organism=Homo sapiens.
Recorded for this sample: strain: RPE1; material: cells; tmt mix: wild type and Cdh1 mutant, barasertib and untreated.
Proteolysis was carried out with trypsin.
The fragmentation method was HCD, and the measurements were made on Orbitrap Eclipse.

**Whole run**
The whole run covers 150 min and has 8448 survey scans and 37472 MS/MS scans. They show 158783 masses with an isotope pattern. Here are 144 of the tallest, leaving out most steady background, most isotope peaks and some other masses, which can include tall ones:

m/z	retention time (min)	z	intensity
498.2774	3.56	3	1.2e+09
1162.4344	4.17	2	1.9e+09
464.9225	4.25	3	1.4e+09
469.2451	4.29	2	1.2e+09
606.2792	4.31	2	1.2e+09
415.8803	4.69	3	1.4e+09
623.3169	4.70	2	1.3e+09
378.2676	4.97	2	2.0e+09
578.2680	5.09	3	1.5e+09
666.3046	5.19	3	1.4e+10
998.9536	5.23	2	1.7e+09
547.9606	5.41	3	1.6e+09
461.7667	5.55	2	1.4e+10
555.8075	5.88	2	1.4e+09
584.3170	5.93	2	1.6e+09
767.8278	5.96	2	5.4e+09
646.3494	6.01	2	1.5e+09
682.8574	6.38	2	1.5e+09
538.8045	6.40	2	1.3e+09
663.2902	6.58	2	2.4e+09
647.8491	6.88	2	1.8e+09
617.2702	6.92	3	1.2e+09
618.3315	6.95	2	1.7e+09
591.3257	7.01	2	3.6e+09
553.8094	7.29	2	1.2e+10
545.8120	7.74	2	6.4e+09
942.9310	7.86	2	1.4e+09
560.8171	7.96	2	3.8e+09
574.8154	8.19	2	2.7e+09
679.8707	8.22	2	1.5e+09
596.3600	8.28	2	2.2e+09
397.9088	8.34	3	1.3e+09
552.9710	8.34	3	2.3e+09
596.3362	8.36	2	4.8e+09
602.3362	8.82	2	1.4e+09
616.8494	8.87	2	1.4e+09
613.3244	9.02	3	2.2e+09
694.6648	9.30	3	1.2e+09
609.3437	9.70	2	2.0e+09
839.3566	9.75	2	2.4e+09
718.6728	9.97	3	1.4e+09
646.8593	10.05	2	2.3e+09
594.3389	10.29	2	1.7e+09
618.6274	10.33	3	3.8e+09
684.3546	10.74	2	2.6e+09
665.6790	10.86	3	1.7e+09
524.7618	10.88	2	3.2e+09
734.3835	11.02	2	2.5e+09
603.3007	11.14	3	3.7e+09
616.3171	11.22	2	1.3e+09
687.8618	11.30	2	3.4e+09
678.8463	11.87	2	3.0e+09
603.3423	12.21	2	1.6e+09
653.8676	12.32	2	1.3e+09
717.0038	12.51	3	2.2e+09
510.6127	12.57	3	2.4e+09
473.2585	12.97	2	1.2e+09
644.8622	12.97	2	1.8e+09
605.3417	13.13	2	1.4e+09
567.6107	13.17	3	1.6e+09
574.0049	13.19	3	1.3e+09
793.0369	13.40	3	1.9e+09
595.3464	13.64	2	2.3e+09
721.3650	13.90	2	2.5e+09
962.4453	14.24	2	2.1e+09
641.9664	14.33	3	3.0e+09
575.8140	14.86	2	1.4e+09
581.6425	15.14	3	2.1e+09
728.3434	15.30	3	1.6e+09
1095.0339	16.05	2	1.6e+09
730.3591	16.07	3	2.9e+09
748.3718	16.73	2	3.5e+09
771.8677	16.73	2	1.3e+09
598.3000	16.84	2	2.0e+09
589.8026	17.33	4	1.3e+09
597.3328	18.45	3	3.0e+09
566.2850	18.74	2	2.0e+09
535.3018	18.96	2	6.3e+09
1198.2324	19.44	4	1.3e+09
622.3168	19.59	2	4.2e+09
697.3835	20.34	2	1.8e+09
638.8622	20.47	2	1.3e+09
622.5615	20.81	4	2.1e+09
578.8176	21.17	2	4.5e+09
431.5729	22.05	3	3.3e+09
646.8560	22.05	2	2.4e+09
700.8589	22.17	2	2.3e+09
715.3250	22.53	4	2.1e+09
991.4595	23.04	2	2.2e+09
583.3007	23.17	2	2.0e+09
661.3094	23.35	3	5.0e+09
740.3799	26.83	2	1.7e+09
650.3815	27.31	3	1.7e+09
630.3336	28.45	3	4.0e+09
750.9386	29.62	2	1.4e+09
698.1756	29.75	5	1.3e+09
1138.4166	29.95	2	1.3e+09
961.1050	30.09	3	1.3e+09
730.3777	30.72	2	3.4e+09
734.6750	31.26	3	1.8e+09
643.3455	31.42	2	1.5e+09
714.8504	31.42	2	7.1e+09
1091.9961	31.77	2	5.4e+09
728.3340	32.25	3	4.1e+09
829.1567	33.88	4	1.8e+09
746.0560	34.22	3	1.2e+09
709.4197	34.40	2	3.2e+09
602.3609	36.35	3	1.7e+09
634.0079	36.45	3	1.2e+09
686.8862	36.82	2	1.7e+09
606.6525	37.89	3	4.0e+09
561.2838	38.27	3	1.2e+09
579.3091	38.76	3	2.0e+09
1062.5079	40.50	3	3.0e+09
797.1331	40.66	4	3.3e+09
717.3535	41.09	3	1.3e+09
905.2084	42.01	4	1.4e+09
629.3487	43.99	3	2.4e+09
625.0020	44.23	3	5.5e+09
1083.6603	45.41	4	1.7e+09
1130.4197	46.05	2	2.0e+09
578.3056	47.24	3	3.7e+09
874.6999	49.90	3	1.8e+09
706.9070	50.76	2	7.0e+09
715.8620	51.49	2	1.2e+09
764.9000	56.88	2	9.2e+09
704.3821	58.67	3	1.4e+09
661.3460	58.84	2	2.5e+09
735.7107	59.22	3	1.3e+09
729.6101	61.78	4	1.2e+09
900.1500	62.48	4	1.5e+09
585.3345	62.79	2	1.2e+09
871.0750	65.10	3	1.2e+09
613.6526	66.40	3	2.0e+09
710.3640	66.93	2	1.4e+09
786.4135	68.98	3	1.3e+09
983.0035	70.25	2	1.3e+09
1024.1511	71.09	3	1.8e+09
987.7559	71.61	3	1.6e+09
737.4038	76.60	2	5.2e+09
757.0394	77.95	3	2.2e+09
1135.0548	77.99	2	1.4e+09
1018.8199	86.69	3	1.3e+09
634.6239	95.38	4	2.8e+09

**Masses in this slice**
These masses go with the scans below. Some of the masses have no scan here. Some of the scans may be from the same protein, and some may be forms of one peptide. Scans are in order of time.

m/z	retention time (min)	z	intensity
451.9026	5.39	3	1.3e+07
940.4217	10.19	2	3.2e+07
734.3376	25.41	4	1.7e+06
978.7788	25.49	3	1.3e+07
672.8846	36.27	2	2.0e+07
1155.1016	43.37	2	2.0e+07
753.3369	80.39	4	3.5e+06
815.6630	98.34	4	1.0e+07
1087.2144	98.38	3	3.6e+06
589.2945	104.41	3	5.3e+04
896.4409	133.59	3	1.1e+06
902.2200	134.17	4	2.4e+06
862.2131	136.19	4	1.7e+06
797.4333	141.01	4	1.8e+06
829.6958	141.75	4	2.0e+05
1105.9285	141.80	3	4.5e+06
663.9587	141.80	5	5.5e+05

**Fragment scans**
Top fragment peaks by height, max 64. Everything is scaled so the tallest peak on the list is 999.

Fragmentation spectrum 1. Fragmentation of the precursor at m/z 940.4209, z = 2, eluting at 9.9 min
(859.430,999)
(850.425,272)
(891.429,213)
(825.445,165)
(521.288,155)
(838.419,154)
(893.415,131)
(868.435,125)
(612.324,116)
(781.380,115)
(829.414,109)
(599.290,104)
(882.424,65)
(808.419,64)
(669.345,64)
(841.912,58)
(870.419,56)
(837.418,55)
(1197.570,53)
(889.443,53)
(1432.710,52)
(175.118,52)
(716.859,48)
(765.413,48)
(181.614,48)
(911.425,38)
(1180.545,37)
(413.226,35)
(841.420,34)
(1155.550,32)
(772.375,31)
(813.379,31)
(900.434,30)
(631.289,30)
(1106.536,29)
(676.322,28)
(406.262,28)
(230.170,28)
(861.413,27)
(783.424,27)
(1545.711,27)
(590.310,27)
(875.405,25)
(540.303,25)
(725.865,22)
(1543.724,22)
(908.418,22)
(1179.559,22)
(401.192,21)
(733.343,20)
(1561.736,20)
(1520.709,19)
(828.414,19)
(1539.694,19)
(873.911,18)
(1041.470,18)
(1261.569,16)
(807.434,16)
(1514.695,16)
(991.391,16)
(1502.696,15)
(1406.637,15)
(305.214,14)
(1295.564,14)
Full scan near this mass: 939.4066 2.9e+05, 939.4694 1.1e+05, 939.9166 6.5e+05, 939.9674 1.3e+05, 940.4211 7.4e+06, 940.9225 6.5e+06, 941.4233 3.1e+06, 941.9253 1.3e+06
Best match: (+304.21)-TDS(+79.97)TSDGRPAWM(+15.99)R - 55% or (+304.21)-TDSTS(+79.97)DGRPAWM(+15.99)R - 25% or (+304.21)-TDST(+79.97)SDGRPAWM(+15.99)R - 15%
Localization is not certain.
Marked peaks, taking the likeliest candidate: y1 at 175.118 | y5 at 676.322 | y7 at 889.443 | b1 at 406.262 | b2 at 521.288 | b6 at 991.391 | y5-CH4SO at 612.324 | y7-CH4SO at 825.445 | y11-H3PO4 at 1261.569 | y11-H3PO4++ at 631.289 | b3-H3PO4 at 590.310 | b6-H3PO4 at 893.415 | b8-H3PO4 at 1106.536 | precursor-H3PO4++ at 891.429 | precursor-CH4SO++ at 908.418 | tag ion at 305.214

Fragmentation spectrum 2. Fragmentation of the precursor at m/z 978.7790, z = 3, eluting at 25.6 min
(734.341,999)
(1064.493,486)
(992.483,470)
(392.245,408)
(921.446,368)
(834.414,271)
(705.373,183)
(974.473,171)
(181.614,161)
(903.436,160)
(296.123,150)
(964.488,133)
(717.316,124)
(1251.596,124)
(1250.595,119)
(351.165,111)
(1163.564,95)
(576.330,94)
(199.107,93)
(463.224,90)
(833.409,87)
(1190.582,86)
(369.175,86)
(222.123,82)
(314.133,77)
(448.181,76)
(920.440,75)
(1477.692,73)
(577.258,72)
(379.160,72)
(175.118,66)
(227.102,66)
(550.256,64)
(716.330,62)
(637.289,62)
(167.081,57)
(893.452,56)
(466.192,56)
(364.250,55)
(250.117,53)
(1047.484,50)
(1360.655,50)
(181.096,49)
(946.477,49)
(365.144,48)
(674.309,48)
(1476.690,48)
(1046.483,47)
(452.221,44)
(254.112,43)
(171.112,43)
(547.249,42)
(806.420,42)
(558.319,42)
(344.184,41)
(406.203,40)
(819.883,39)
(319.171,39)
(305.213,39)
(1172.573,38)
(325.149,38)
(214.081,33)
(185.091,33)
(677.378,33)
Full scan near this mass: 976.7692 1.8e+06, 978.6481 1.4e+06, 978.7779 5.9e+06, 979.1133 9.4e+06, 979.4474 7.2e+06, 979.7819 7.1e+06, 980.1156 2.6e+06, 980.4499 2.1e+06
Best match: (+304.21)-SPSEESAPTTS(+79.97)PESVSGSVPSSGSSGR - 90% or (+304.21)-SPSEESAPTT(+79.97)SPESVSGSVPSSGSSGR - 10%
Localization is not certain.
Marked peaks, taking the likeliest candidate: y1 at 175.118 | y3 at 319.171 | y4 at 406.203 | y5 at 463.224 | y6 at 550.256 | y7 at 637.289 | y8 at 734.341 | y9 at 833.409 | y10 at 920.440 | y12 at 1064.493 | y13 at 1163.564 | y14 at 1250.595 | y16 at 1476.690 | b1 at 392.245 | b3 at 576.330 | b4 at 705.373 | b5 at 834.414 | b6 at 921.446 | b7 at 992.483 | b9 at 1190.582 | y8-H2O at 716.330 | y8-NH3 at 717.316 | y12-H2O at 1046.483 | b3-H2O at 558.319 | b6-H2O at 903.436 | b7-H2O at 974.473 | b9-H2O at 1172.573 | b11-H3PO4 at 1360.655 | a1 at 364.250 | a4 at 677.378 | a5 at 806.420 | a6 at 893.452 | a7 at 964.488 | int(PS-H2O) at 167.081 | int(PT-CO) at 171.112 | int(PT-H2O) at 181.096 | int(PS) at 185.091 | int(PT) at 199.107 | int(PE) at 227.102 | int(PSE-H2O) at 296.123 | int(PSE) at 314.133 | tag ion at 305.213 | y12-H2O isotope at 1047.484 | y14 isotope at 1251.596 | y16 isotope at 1477.692

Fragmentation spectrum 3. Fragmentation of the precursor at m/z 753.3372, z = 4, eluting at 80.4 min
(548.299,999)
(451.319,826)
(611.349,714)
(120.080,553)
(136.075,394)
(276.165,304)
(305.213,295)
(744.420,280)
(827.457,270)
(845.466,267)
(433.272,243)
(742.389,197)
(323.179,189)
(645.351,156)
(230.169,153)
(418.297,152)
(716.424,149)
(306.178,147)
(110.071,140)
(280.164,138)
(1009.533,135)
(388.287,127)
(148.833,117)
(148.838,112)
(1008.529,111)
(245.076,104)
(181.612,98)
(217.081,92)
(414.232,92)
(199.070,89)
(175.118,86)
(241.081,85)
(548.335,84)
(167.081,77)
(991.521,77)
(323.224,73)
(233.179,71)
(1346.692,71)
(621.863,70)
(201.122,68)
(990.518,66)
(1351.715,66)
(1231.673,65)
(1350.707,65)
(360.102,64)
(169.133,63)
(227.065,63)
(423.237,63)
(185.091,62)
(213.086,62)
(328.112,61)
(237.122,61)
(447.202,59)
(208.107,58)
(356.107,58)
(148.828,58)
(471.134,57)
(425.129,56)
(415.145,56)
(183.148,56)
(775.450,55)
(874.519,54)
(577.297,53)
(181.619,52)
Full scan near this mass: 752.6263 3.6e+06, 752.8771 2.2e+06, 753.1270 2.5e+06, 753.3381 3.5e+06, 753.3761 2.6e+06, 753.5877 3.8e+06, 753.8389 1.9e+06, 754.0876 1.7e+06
Best match: (+304.21)-QDPVTYIS(+79.97)ETDEEDDFMC(+57.02)K(+304.21) - 70% or (+304.21)-QDPVTYISET(+79.97)DEEDDFMC(+57.02)K(+304.21) - 30%
Localization is not certain.
Marked peaks, taking the likeliest candidate: y1 at 451.319 | y2 at 611.349 | y2++ at 306.178 | y3 at 742.389 | b1 at 433.272 | b2 at 548.299 | b3 at 645.351 | b4 at 744.420 | b5 at 845.466 | b6 at 1008.529 | b5-H2O at 827.457 | b6-H2O at 990.518 | a4 at 716.424 | int(DP-CO) at 185.091 | int(TD-H2O) at 199.070 | int(VT) at 201.122 | int(DP) at 213.086 | int(TD) at 217.081 | int(DE-H2O) at 227.065 | int(DE) at 245.076 | int(EDD) at 360.102 | immonium F at 120.080 | immonium Y at 136.075 | tag ion at 305.213 | b6-H2O isotope at 991.521 | b6 isotope at 1009.533

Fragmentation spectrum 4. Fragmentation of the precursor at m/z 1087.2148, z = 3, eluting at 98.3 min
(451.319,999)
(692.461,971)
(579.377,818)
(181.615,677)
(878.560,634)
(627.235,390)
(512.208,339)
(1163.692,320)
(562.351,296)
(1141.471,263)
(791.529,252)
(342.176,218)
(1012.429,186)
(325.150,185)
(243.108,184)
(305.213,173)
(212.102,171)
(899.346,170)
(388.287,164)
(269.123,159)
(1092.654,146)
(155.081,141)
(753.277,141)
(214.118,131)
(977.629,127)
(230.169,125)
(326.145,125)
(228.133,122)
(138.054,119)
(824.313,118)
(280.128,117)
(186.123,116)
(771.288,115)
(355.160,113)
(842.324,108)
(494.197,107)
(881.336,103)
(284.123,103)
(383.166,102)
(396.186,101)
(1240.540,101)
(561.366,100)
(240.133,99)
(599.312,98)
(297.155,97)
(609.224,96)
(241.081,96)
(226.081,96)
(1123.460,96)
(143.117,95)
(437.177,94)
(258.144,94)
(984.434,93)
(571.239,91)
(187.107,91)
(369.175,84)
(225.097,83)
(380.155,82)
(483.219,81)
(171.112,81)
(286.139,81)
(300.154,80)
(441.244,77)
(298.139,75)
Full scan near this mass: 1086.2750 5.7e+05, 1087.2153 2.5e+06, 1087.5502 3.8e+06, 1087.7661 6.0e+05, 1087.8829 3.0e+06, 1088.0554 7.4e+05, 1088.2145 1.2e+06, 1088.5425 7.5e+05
Best match: (+42.01)-SEPGGGGGEDGSAGLEVSAVQNVADVSVLQK(+304.21) - 90%
Marked peaks: y1 at 451.319 | y2 at 579.377 | y3 at 692.461 | y4 at 791.529 | y5 at 878.560 | y6 at 977.629 | y7 at 1092.654 | y8 at 1163.692 | y2-H2O at 561.366 | y2-NH3 at 562.351 | b2-H2O at 241.081 | int(PGG) at 212.102 | int(VSA-H2O) at 240.133 | int(VSA) at 258.144 | int(PGGG) at 269.123 | int(EPG) at 284.123 | int(VAD) at 286.139 | int(GLE) at 300.154 | int(PGGGG) at 326.145 | int(VQN) at 342.176 | int(PGGGGG) at 383.166 | int(VQNV) at 441.244 | tag ion at 305.213

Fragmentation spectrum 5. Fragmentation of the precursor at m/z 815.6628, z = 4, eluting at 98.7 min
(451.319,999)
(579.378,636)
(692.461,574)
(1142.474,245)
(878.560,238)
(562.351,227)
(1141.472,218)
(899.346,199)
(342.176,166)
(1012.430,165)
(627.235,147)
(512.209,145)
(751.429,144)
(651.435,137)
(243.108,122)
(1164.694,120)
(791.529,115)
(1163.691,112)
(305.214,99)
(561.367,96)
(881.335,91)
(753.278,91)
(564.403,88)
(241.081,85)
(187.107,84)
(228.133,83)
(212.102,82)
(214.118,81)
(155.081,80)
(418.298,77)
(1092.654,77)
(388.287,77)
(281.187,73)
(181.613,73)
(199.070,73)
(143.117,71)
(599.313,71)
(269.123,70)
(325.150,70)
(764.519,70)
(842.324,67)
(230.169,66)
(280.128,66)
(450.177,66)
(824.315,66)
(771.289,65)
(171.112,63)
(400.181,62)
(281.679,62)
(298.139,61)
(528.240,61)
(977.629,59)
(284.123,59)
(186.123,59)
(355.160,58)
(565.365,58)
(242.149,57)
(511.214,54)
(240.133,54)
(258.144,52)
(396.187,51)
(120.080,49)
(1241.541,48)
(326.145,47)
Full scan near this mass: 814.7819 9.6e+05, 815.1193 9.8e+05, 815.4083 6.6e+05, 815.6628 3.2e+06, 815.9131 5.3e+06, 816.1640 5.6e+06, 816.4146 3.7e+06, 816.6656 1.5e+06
The same neutral mass as scan 4, in a different charge state and at about the same time. The peaks in common include that scan's y1, y2, y3, y4, y5, y6, y7 and y8.
Best match: (+42.01)-SEPGGGGGEDGSAGLEVSAVQNVADVSVLQK(+304.21) - 90%
Marked peaks: y1 at 451.319 | y2 at 579.378 | y3 at 692.461 | y4 at 791.529 | y5 at 878.560 | y6 at 977.629 | y7 at 1092.654 | y8 at 1163.691 | y2-H2O at 561.367 | y2-NH3 at 562.351 | y2-NH3++ at 281.679 | b2-H2O at 241.081 | int(GL-CO) at 143.117 | int(PG) at 155.081 | int(GL) at 171.112 | int(NV-CO) at 186.123 | int(VS) at 187.107 | int(PGG) at 212.102 | int(NV) at 214.118 | int(VQ) at 228.133 | int(VSA-H2O) at 240.133 | int(LQ) at 242.149 | int(QN) at 243.108 | int(VSA) at 258.144 | int(PGGG) at 269.123 | int(EPG) at 284.123 | int(PGGGG) at 326.145 | int(VQN) at 342.176 | int(NVAD) at 400.181 | tag ion at 305.214 | y8 isotope at 1164.694

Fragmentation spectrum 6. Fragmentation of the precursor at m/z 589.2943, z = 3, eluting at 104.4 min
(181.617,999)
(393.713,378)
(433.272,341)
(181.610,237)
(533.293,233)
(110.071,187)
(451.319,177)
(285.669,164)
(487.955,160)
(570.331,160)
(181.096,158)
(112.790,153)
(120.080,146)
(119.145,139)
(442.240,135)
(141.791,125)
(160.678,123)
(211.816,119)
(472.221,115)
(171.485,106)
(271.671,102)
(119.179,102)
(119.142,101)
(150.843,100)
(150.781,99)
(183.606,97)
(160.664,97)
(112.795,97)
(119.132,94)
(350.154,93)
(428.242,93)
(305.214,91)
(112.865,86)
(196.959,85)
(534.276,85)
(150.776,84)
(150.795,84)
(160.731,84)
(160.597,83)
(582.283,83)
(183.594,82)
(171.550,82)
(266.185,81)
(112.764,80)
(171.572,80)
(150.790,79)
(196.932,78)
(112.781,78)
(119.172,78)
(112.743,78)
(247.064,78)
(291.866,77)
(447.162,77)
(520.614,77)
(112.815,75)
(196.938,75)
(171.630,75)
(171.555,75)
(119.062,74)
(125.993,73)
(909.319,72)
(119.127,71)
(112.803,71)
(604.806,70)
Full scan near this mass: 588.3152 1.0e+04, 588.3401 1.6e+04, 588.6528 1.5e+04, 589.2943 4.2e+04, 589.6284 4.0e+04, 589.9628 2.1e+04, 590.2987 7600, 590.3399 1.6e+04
Best match: no peptide assigned

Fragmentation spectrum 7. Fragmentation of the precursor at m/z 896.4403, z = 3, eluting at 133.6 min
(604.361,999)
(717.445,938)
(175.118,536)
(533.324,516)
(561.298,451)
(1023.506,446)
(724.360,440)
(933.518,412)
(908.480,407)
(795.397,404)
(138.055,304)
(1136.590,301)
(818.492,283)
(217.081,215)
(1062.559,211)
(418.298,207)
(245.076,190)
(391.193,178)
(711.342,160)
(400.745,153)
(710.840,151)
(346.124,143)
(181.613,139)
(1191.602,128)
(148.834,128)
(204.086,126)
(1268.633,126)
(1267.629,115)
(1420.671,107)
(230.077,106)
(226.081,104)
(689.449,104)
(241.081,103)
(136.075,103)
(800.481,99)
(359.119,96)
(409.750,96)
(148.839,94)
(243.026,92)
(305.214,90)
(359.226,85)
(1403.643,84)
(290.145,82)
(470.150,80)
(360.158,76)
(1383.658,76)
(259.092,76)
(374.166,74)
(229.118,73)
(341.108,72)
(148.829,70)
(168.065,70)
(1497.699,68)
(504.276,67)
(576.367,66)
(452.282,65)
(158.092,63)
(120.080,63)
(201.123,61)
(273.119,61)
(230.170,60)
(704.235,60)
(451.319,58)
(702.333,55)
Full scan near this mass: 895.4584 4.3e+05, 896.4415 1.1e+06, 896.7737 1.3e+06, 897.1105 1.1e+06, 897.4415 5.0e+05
Best match: (+304.21)-LDAITDEENDMLDLAYGLTDR - 99%
Marked peaks: y1 at 175.118 | y2 at 290.145 | y3 at 391.193 | y4 at 504.276 | y5 at 561.298 | y6 at 724.360 | y7 at 795.397 | y8 at 908.480 | y9 at 1023.506 | y10 at 1136.590 | y11 at 1267.629 | b1 at 418.298 | b2 at 533.324 | b3 at 604.361 | b4 at 717.445 | b5 at 818.492 | b6 at 933.518 | b7 at 1062.559 | b8 at 1191.602 | b10 at 1420.671 | y1-NH3 at 158.092 | y2-NH3 at 273.119 | y3-NH3 at 374.166 | b5-H2O at 800.481 | b10-NH3 at 1403.643 | a3 at 576.367 | a4 at 689.449 | int(LD-CO) at 201.123 | int(TD) at 217.081 | int(LD) at 229.118 | int(ND) at 230.077 | int(EE-H2O) at 241.081 | int(DE) at 245.076 | int(EE) at 259.092 | int(END-H2O) at 341.108 | int(TDE) at 346.124 | int(END) at 359.119 | int(DML) at 360.158 | immonium Y at 136.075 | tag ion at 305.214 | y11 isotope at 1268.633

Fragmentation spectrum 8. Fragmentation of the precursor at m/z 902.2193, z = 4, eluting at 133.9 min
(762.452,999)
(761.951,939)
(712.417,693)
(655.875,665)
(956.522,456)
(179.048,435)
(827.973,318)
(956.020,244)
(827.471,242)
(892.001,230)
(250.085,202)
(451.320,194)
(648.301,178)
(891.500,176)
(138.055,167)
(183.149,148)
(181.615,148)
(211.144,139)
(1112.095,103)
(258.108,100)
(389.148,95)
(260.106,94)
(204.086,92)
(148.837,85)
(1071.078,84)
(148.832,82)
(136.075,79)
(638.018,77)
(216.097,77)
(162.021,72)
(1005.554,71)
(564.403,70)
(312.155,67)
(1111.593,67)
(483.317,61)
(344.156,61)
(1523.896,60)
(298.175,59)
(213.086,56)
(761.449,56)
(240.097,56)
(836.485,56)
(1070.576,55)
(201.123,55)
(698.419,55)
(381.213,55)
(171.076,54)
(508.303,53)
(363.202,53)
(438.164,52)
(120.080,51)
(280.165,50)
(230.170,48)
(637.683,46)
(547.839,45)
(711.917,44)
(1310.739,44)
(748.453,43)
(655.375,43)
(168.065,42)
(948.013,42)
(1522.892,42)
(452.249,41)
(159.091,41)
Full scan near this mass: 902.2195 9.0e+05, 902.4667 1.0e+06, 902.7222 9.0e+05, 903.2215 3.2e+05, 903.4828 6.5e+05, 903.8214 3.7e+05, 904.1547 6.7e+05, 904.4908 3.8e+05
Best match: (+304.21)-K(+304.21)VEETDIVMQEVETVSQQYLPLSTAC(+57.02) - 99%
Marked peaks: y1 at 179.048 | y2 at 250.085 | y4 at 438.164 | y6 at 648.301 | b3++ at 483.317 | b4++ at 547.839 | b6 at 1310.739 | b6++ at 655.875 | b7++ at 712.417 | b8 at 1522.892 | b8++ at 761.951 | b9++ at 827.471 | b10++ at 891.500 | b11++ at 956.020 | b12++ at 1005.554 | b14-H2O++ at 1111.593 | b14-NH3++ at 1112.095 | int(LP-CO) at 183.149 | int(TV) at 201.123 | int(LP) at 211.144 | int(SQ) at 216.097 | int(QE-H2O) at 240.097 | int(QE) at 258.108 | int(MQ) at 260.106 | int(PLS-H2O) at 280.165 | int(PLS) at 298.175 | int(SQQ) at 344.156 | int(MQE) at 389.148 | immonium Y at 136.075 | b8++ isotope at 762.452 | b9++ isotope at 827.973 | b10++ isotope at 892.001 | b11++ isotope at 956.522 | b8 isotope at 1523.896

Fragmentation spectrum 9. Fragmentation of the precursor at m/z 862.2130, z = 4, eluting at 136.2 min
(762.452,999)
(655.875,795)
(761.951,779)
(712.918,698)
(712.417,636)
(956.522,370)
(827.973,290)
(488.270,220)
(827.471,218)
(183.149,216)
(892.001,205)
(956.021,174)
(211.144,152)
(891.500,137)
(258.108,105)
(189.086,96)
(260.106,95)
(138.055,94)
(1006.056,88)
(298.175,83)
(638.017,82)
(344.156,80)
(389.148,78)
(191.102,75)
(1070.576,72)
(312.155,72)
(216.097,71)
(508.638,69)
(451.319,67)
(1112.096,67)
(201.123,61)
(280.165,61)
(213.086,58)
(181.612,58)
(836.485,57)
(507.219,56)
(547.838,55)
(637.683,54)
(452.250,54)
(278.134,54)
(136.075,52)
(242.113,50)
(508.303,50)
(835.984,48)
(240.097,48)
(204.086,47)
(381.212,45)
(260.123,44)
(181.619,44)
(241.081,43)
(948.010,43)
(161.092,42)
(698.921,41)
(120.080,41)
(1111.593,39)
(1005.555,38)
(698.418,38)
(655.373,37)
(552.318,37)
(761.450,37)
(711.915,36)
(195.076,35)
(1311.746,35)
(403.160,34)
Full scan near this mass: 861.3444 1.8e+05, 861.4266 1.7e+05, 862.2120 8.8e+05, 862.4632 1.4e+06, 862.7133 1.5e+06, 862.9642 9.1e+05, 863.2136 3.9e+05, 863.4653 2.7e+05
Relative to scan 8, this peptide measures about 160.03 Da lighter. Shared peaks include scan 8's b4++, b6++, b7++, b8++, b9++, b10++, b11++ and b12++. Moved by the same mass: that scan's y4 to 278.134 (y3 here), y6 to 488.270 (y5 here).
Best match: (+304.21)-K(+304.21)VEETDIVMQEVETVSQQYLPLSTA - 90%
Marked peaks: y2 at 191.102 | y3 at 278.134 | y5 at 488.270 | b4++ at 547.838 | b6++ at 655.875 | b7++ at 712.417 | b8++ at 761.951 | b9++ at 827.471 | b10++ at 891.500 | b11++ at 956.021 | b12++ at 1005.555 | y3-H2O at 260.123 | b14-H2O++ at 1111.593 | b14-NH3++ at 1112.096 | int(PLS-H2O) at 280.165 | int(PLS) at 298.175 | int(SQQ) at 344.156 | int(MQE) at 389.148 | int(SQQY) at 507.219 | immonium Y at 136.075 | b7++ isotope at 712.918 | b8++ isotope at 762.452 | b9++ isotope at 827.973 | b10++ isotope at 892.001 | b11++ isotope at 956.522 | b12++ isotope at 1006.056

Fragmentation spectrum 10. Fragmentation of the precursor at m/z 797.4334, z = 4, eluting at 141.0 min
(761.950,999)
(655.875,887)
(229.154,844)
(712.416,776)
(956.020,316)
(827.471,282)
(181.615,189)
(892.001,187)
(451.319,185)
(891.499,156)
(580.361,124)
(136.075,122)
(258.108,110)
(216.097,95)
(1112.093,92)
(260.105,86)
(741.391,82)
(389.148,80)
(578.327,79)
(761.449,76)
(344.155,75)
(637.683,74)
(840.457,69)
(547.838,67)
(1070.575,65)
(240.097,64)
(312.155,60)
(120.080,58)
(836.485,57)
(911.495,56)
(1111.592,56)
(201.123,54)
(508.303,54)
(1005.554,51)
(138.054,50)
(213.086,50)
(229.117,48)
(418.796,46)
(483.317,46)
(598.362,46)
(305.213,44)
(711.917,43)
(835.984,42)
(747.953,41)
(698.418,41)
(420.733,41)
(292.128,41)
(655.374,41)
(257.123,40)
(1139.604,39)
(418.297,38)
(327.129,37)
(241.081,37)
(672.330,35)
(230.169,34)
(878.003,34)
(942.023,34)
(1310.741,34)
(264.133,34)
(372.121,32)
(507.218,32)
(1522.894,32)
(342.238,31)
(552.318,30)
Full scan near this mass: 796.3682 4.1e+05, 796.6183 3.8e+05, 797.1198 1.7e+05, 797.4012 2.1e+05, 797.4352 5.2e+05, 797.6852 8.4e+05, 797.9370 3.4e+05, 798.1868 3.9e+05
Against scan 9, the neutral mass is about 259.12 Da lighter. The peaks in common include scan 9's b4++, b6++, b7++, b8++, b9++, b10++, b11++ and b12++. Shifted by that mass: scan 9's y5 to 229.154 (y2 here).
Best match: (+304.21)-K(+304.21)VEETDIVMQEVETVSQQYLPL - 99%
Marked peaks: y2 at 229.154 | y3 at 342.238 | b2++ at 418.796 | b3++ at 483.317 | b4++ at 547.838 | b5++ at 598.362 | b6 at 1310.741 | b6++ at 655.875 | b7++ at 712.416 | b8 at 1522.894 | b8++ at 761.950 | b9++ at 827.471 | b10++ at 891.499 | b11++ at 956.020 | b12++ at 1005.554 | b14-H2O++ at 1111.592 | b14-NH3++ at 1112.093 | int(TV) at 201.123 | int(SQ) at 216.097 | int(VE) at 229.117 | int(QE-H2O) at 240.097 | int(QQ) at 257.123 | int(QE) at 258.108 | int(MQ) at 260.105 | int(QY-CO) at 264.133 | int(QY) at 292.128 | int(SQQ) at 344.155 | int(MQE) at 389.148 | int(SQQY) at 507.218 | immonium Y at 136.075 | tag ion at 305.213 | b10++ isotope at 892.001

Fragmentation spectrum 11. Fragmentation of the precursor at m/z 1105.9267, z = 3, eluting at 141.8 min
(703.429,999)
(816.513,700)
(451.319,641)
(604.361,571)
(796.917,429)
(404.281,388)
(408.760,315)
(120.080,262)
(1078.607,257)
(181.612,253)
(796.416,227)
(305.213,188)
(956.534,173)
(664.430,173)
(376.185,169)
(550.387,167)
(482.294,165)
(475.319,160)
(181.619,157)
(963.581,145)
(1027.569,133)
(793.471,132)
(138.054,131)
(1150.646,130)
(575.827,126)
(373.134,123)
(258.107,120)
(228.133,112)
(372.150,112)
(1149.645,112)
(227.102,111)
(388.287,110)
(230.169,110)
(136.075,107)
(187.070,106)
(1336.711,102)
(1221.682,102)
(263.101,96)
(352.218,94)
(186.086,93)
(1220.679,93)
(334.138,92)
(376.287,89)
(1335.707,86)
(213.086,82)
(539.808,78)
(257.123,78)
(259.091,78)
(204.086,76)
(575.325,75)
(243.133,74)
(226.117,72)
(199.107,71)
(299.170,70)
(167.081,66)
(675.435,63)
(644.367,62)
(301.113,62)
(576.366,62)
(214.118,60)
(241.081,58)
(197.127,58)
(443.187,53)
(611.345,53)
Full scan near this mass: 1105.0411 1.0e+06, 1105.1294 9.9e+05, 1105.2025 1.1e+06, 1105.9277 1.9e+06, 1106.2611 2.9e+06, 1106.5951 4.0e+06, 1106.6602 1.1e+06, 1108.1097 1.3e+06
Best match: (+304.21)-VAEVLFDAADANAIEEVNLAYENVK(+304.21) - 99%
Marked peaks: y1 at 451.319 | y2 at 550.387 | y3 at 664.430 | y4 at 793.471 | y5 at 956.534 | y6 at 1027.569 | b1 at 404.281 | b2 at 475.319 | b3 at 604.361 | b4 at 703.429 | b5 at 816.513 | b6 at 963.581 | b7 at 1078.607 | b8 at 1149.645 | b9 at 1220.679 | b10 at 1335.707 | a1 at 376.287 | a3 at 576.366 | a4 at 675.435 | int(AN) at 186.086 | int(DA) at 187.070 | int(VN) at 214.118 | int(NL) at 228.133 | int(EE-H2O) at 241.081 | int(IE) at 243.133 | int(ANA) at 257.123 | int(DAA) at 258.107 | int(EE) at 259.091 | int(FD) at 263.101 | int(NAI) at 299.170 | int(DAN) at 301.113 | int(FDA) at 334.138 | int(ADAN) at 372.150 | int(DAAD) at 373.134 | int(LFD) at 376.185 | immonium F at 120.080 | immonium Y at 136.075 | tag ion at 305.213 | b8 isotope at 1150.646 | b9 isotope at 1221.682 | b10 isotope at 1336.711

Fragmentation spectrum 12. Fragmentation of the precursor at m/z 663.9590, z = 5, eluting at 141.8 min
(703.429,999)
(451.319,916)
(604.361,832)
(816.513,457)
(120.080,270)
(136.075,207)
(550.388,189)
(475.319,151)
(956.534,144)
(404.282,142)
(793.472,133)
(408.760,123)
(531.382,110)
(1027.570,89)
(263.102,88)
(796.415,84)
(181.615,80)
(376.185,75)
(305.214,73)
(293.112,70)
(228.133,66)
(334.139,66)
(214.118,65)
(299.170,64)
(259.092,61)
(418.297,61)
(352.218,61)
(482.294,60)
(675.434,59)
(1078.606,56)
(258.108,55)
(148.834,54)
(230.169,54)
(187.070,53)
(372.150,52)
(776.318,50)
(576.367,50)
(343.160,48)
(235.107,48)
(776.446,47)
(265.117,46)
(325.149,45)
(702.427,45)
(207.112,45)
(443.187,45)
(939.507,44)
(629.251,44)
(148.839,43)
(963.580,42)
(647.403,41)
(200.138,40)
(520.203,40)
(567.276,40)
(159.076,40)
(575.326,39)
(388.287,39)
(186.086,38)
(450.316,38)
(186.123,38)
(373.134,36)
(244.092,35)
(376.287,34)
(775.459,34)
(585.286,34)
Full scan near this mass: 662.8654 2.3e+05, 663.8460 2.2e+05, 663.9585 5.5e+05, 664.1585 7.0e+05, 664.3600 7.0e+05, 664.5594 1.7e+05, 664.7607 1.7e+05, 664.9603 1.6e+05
Same neutral mass as scan 11, at another charge and at about the same time. Shared peaks include scan 11's b5, b6, b7, y1, y2, y4, y5 and y6.
Best match: (+304.21)-VAEVLFDAADANAIEEVNLAYENVK(+304.21) - 99%
Marked peaks: y1 at 451.319 | y2 at 550.388 | y4 at 793.472 | y5 at 956.534 | y6 at 1027.570 | b1 at 404.282 | b2 at 475.319 | b3 at 604.361 | b4 at 703.429 | b5 at 816.513 | b6 at 963.580 | b7 at 1078.606 | y3-NH3 at 647.403 | y4-H2O at 775.459 | y4-NH3 at 776.446 | y5-NH3 at 939.507 | a1 at 376.287 | a3 at 576.367 | a4 at 675.434 | int(DA-CO) at 159.076 | int(AN) at 186.086 | int(VN-CO) at 186.123 | int(DA) at 187.070 | int(NL-CO) at 200.138 | int(AY-CO) at 207.112 | int(VN) at 214.118 | int(NL) at 228.133 | int(AY) at 235.107 | int(EN) at 244.092 | int(DAA) at 258.108 | int(EE) at 259.092 | int(FD) at 263.102 | int(YE-CO) at 265.117 | int(YE) at 293.112 | int(NAI) at 299.170 | int(EVN-H2O) at 325.149 | int(FDA) at 334.139 | int(EVN) at 343.160 | int(ADAN) at 372.150 | int(DAAD) at 373.134 | int(LFD) at 376.185 | immonium F at 120.080 | immonium Y at 136.075 | tag ion at 305.214

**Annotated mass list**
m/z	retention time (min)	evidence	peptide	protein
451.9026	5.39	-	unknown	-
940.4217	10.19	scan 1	(+304.21)-TDS(+79.97)TSDGRPAWM(+15.99)R (site uncertain)	DYNC1H1
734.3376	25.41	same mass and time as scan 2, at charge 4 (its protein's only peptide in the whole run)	(+304.21)-SPSEESAPTTS(+79.97)PESVSGSVPSSGSSGR (site uncertain)	RAD23A (rests on one peptide)
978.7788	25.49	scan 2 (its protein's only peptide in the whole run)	(+304.21)-SPSEESAPTTS(+79.97)PESVSGSVPSSGSSGR (site uncertain)	RAD23A (rests on one peptide)
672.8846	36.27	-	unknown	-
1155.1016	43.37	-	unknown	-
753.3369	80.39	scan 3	(+304.21)-QDPVTYIS(+79.97)ETDEEDDFMC(+57.02)K(+304.21) (site uncertain)	RFC1
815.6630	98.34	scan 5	(+42.01)-SEPGGGGGEDGSAGLEVSAVQNVADVSVLQK(+304.21)	DYNC1H1
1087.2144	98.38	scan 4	(+42.01)-SEPGGGGGEDGSAGLEVSAVQNVADVSVLQK(+304.21)	DYNC1H1
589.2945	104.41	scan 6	unknown	-
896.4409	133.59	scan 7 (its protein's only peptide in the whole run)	(+304.21)-LDAITDEENDMLDLAYGLTDR	FDX1 (rests on one peptide)
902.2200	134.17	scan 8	(+304.21)-K(+304.21)VEETDIVMQEVETVSQQYLPLSTAC(+57.02)	DYNC1H1
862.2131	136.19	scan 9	(+304.21)-K(+304.21)VEETDIVMQEVETVSQQYLPLSTA	DYNC1H1
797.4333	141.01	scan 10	(+304.21)-K(+304.21)VEETDIVMQEVETVSQQYLPL	DYNC1H1
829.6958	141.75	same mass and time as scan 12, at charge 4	(+304.21)-VAEVLFDAADANAIEEVNLAYENVK(+304.21)	DYNC1H1
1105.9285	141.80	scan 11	(+304.21)-VAEVLFDAADANAIEEVNLAYENVK(+304.21)	DYNC1H1
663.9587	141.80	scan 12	(+304.21)-VAEVLFDAADANAIEEVNLAYENVK(+304.21)	DYNC1H1

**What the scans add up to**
- Scans 1, 4, 5, 8, 9, 10, 11 and 12: 6 peptides of Cytoplasmic dynein 1 heavy chain 1 (DYNC1H1, Q14204). These scans cover residues 2-32, 507-531, 3783-3808 and 4366-4378 of its 4646 residues.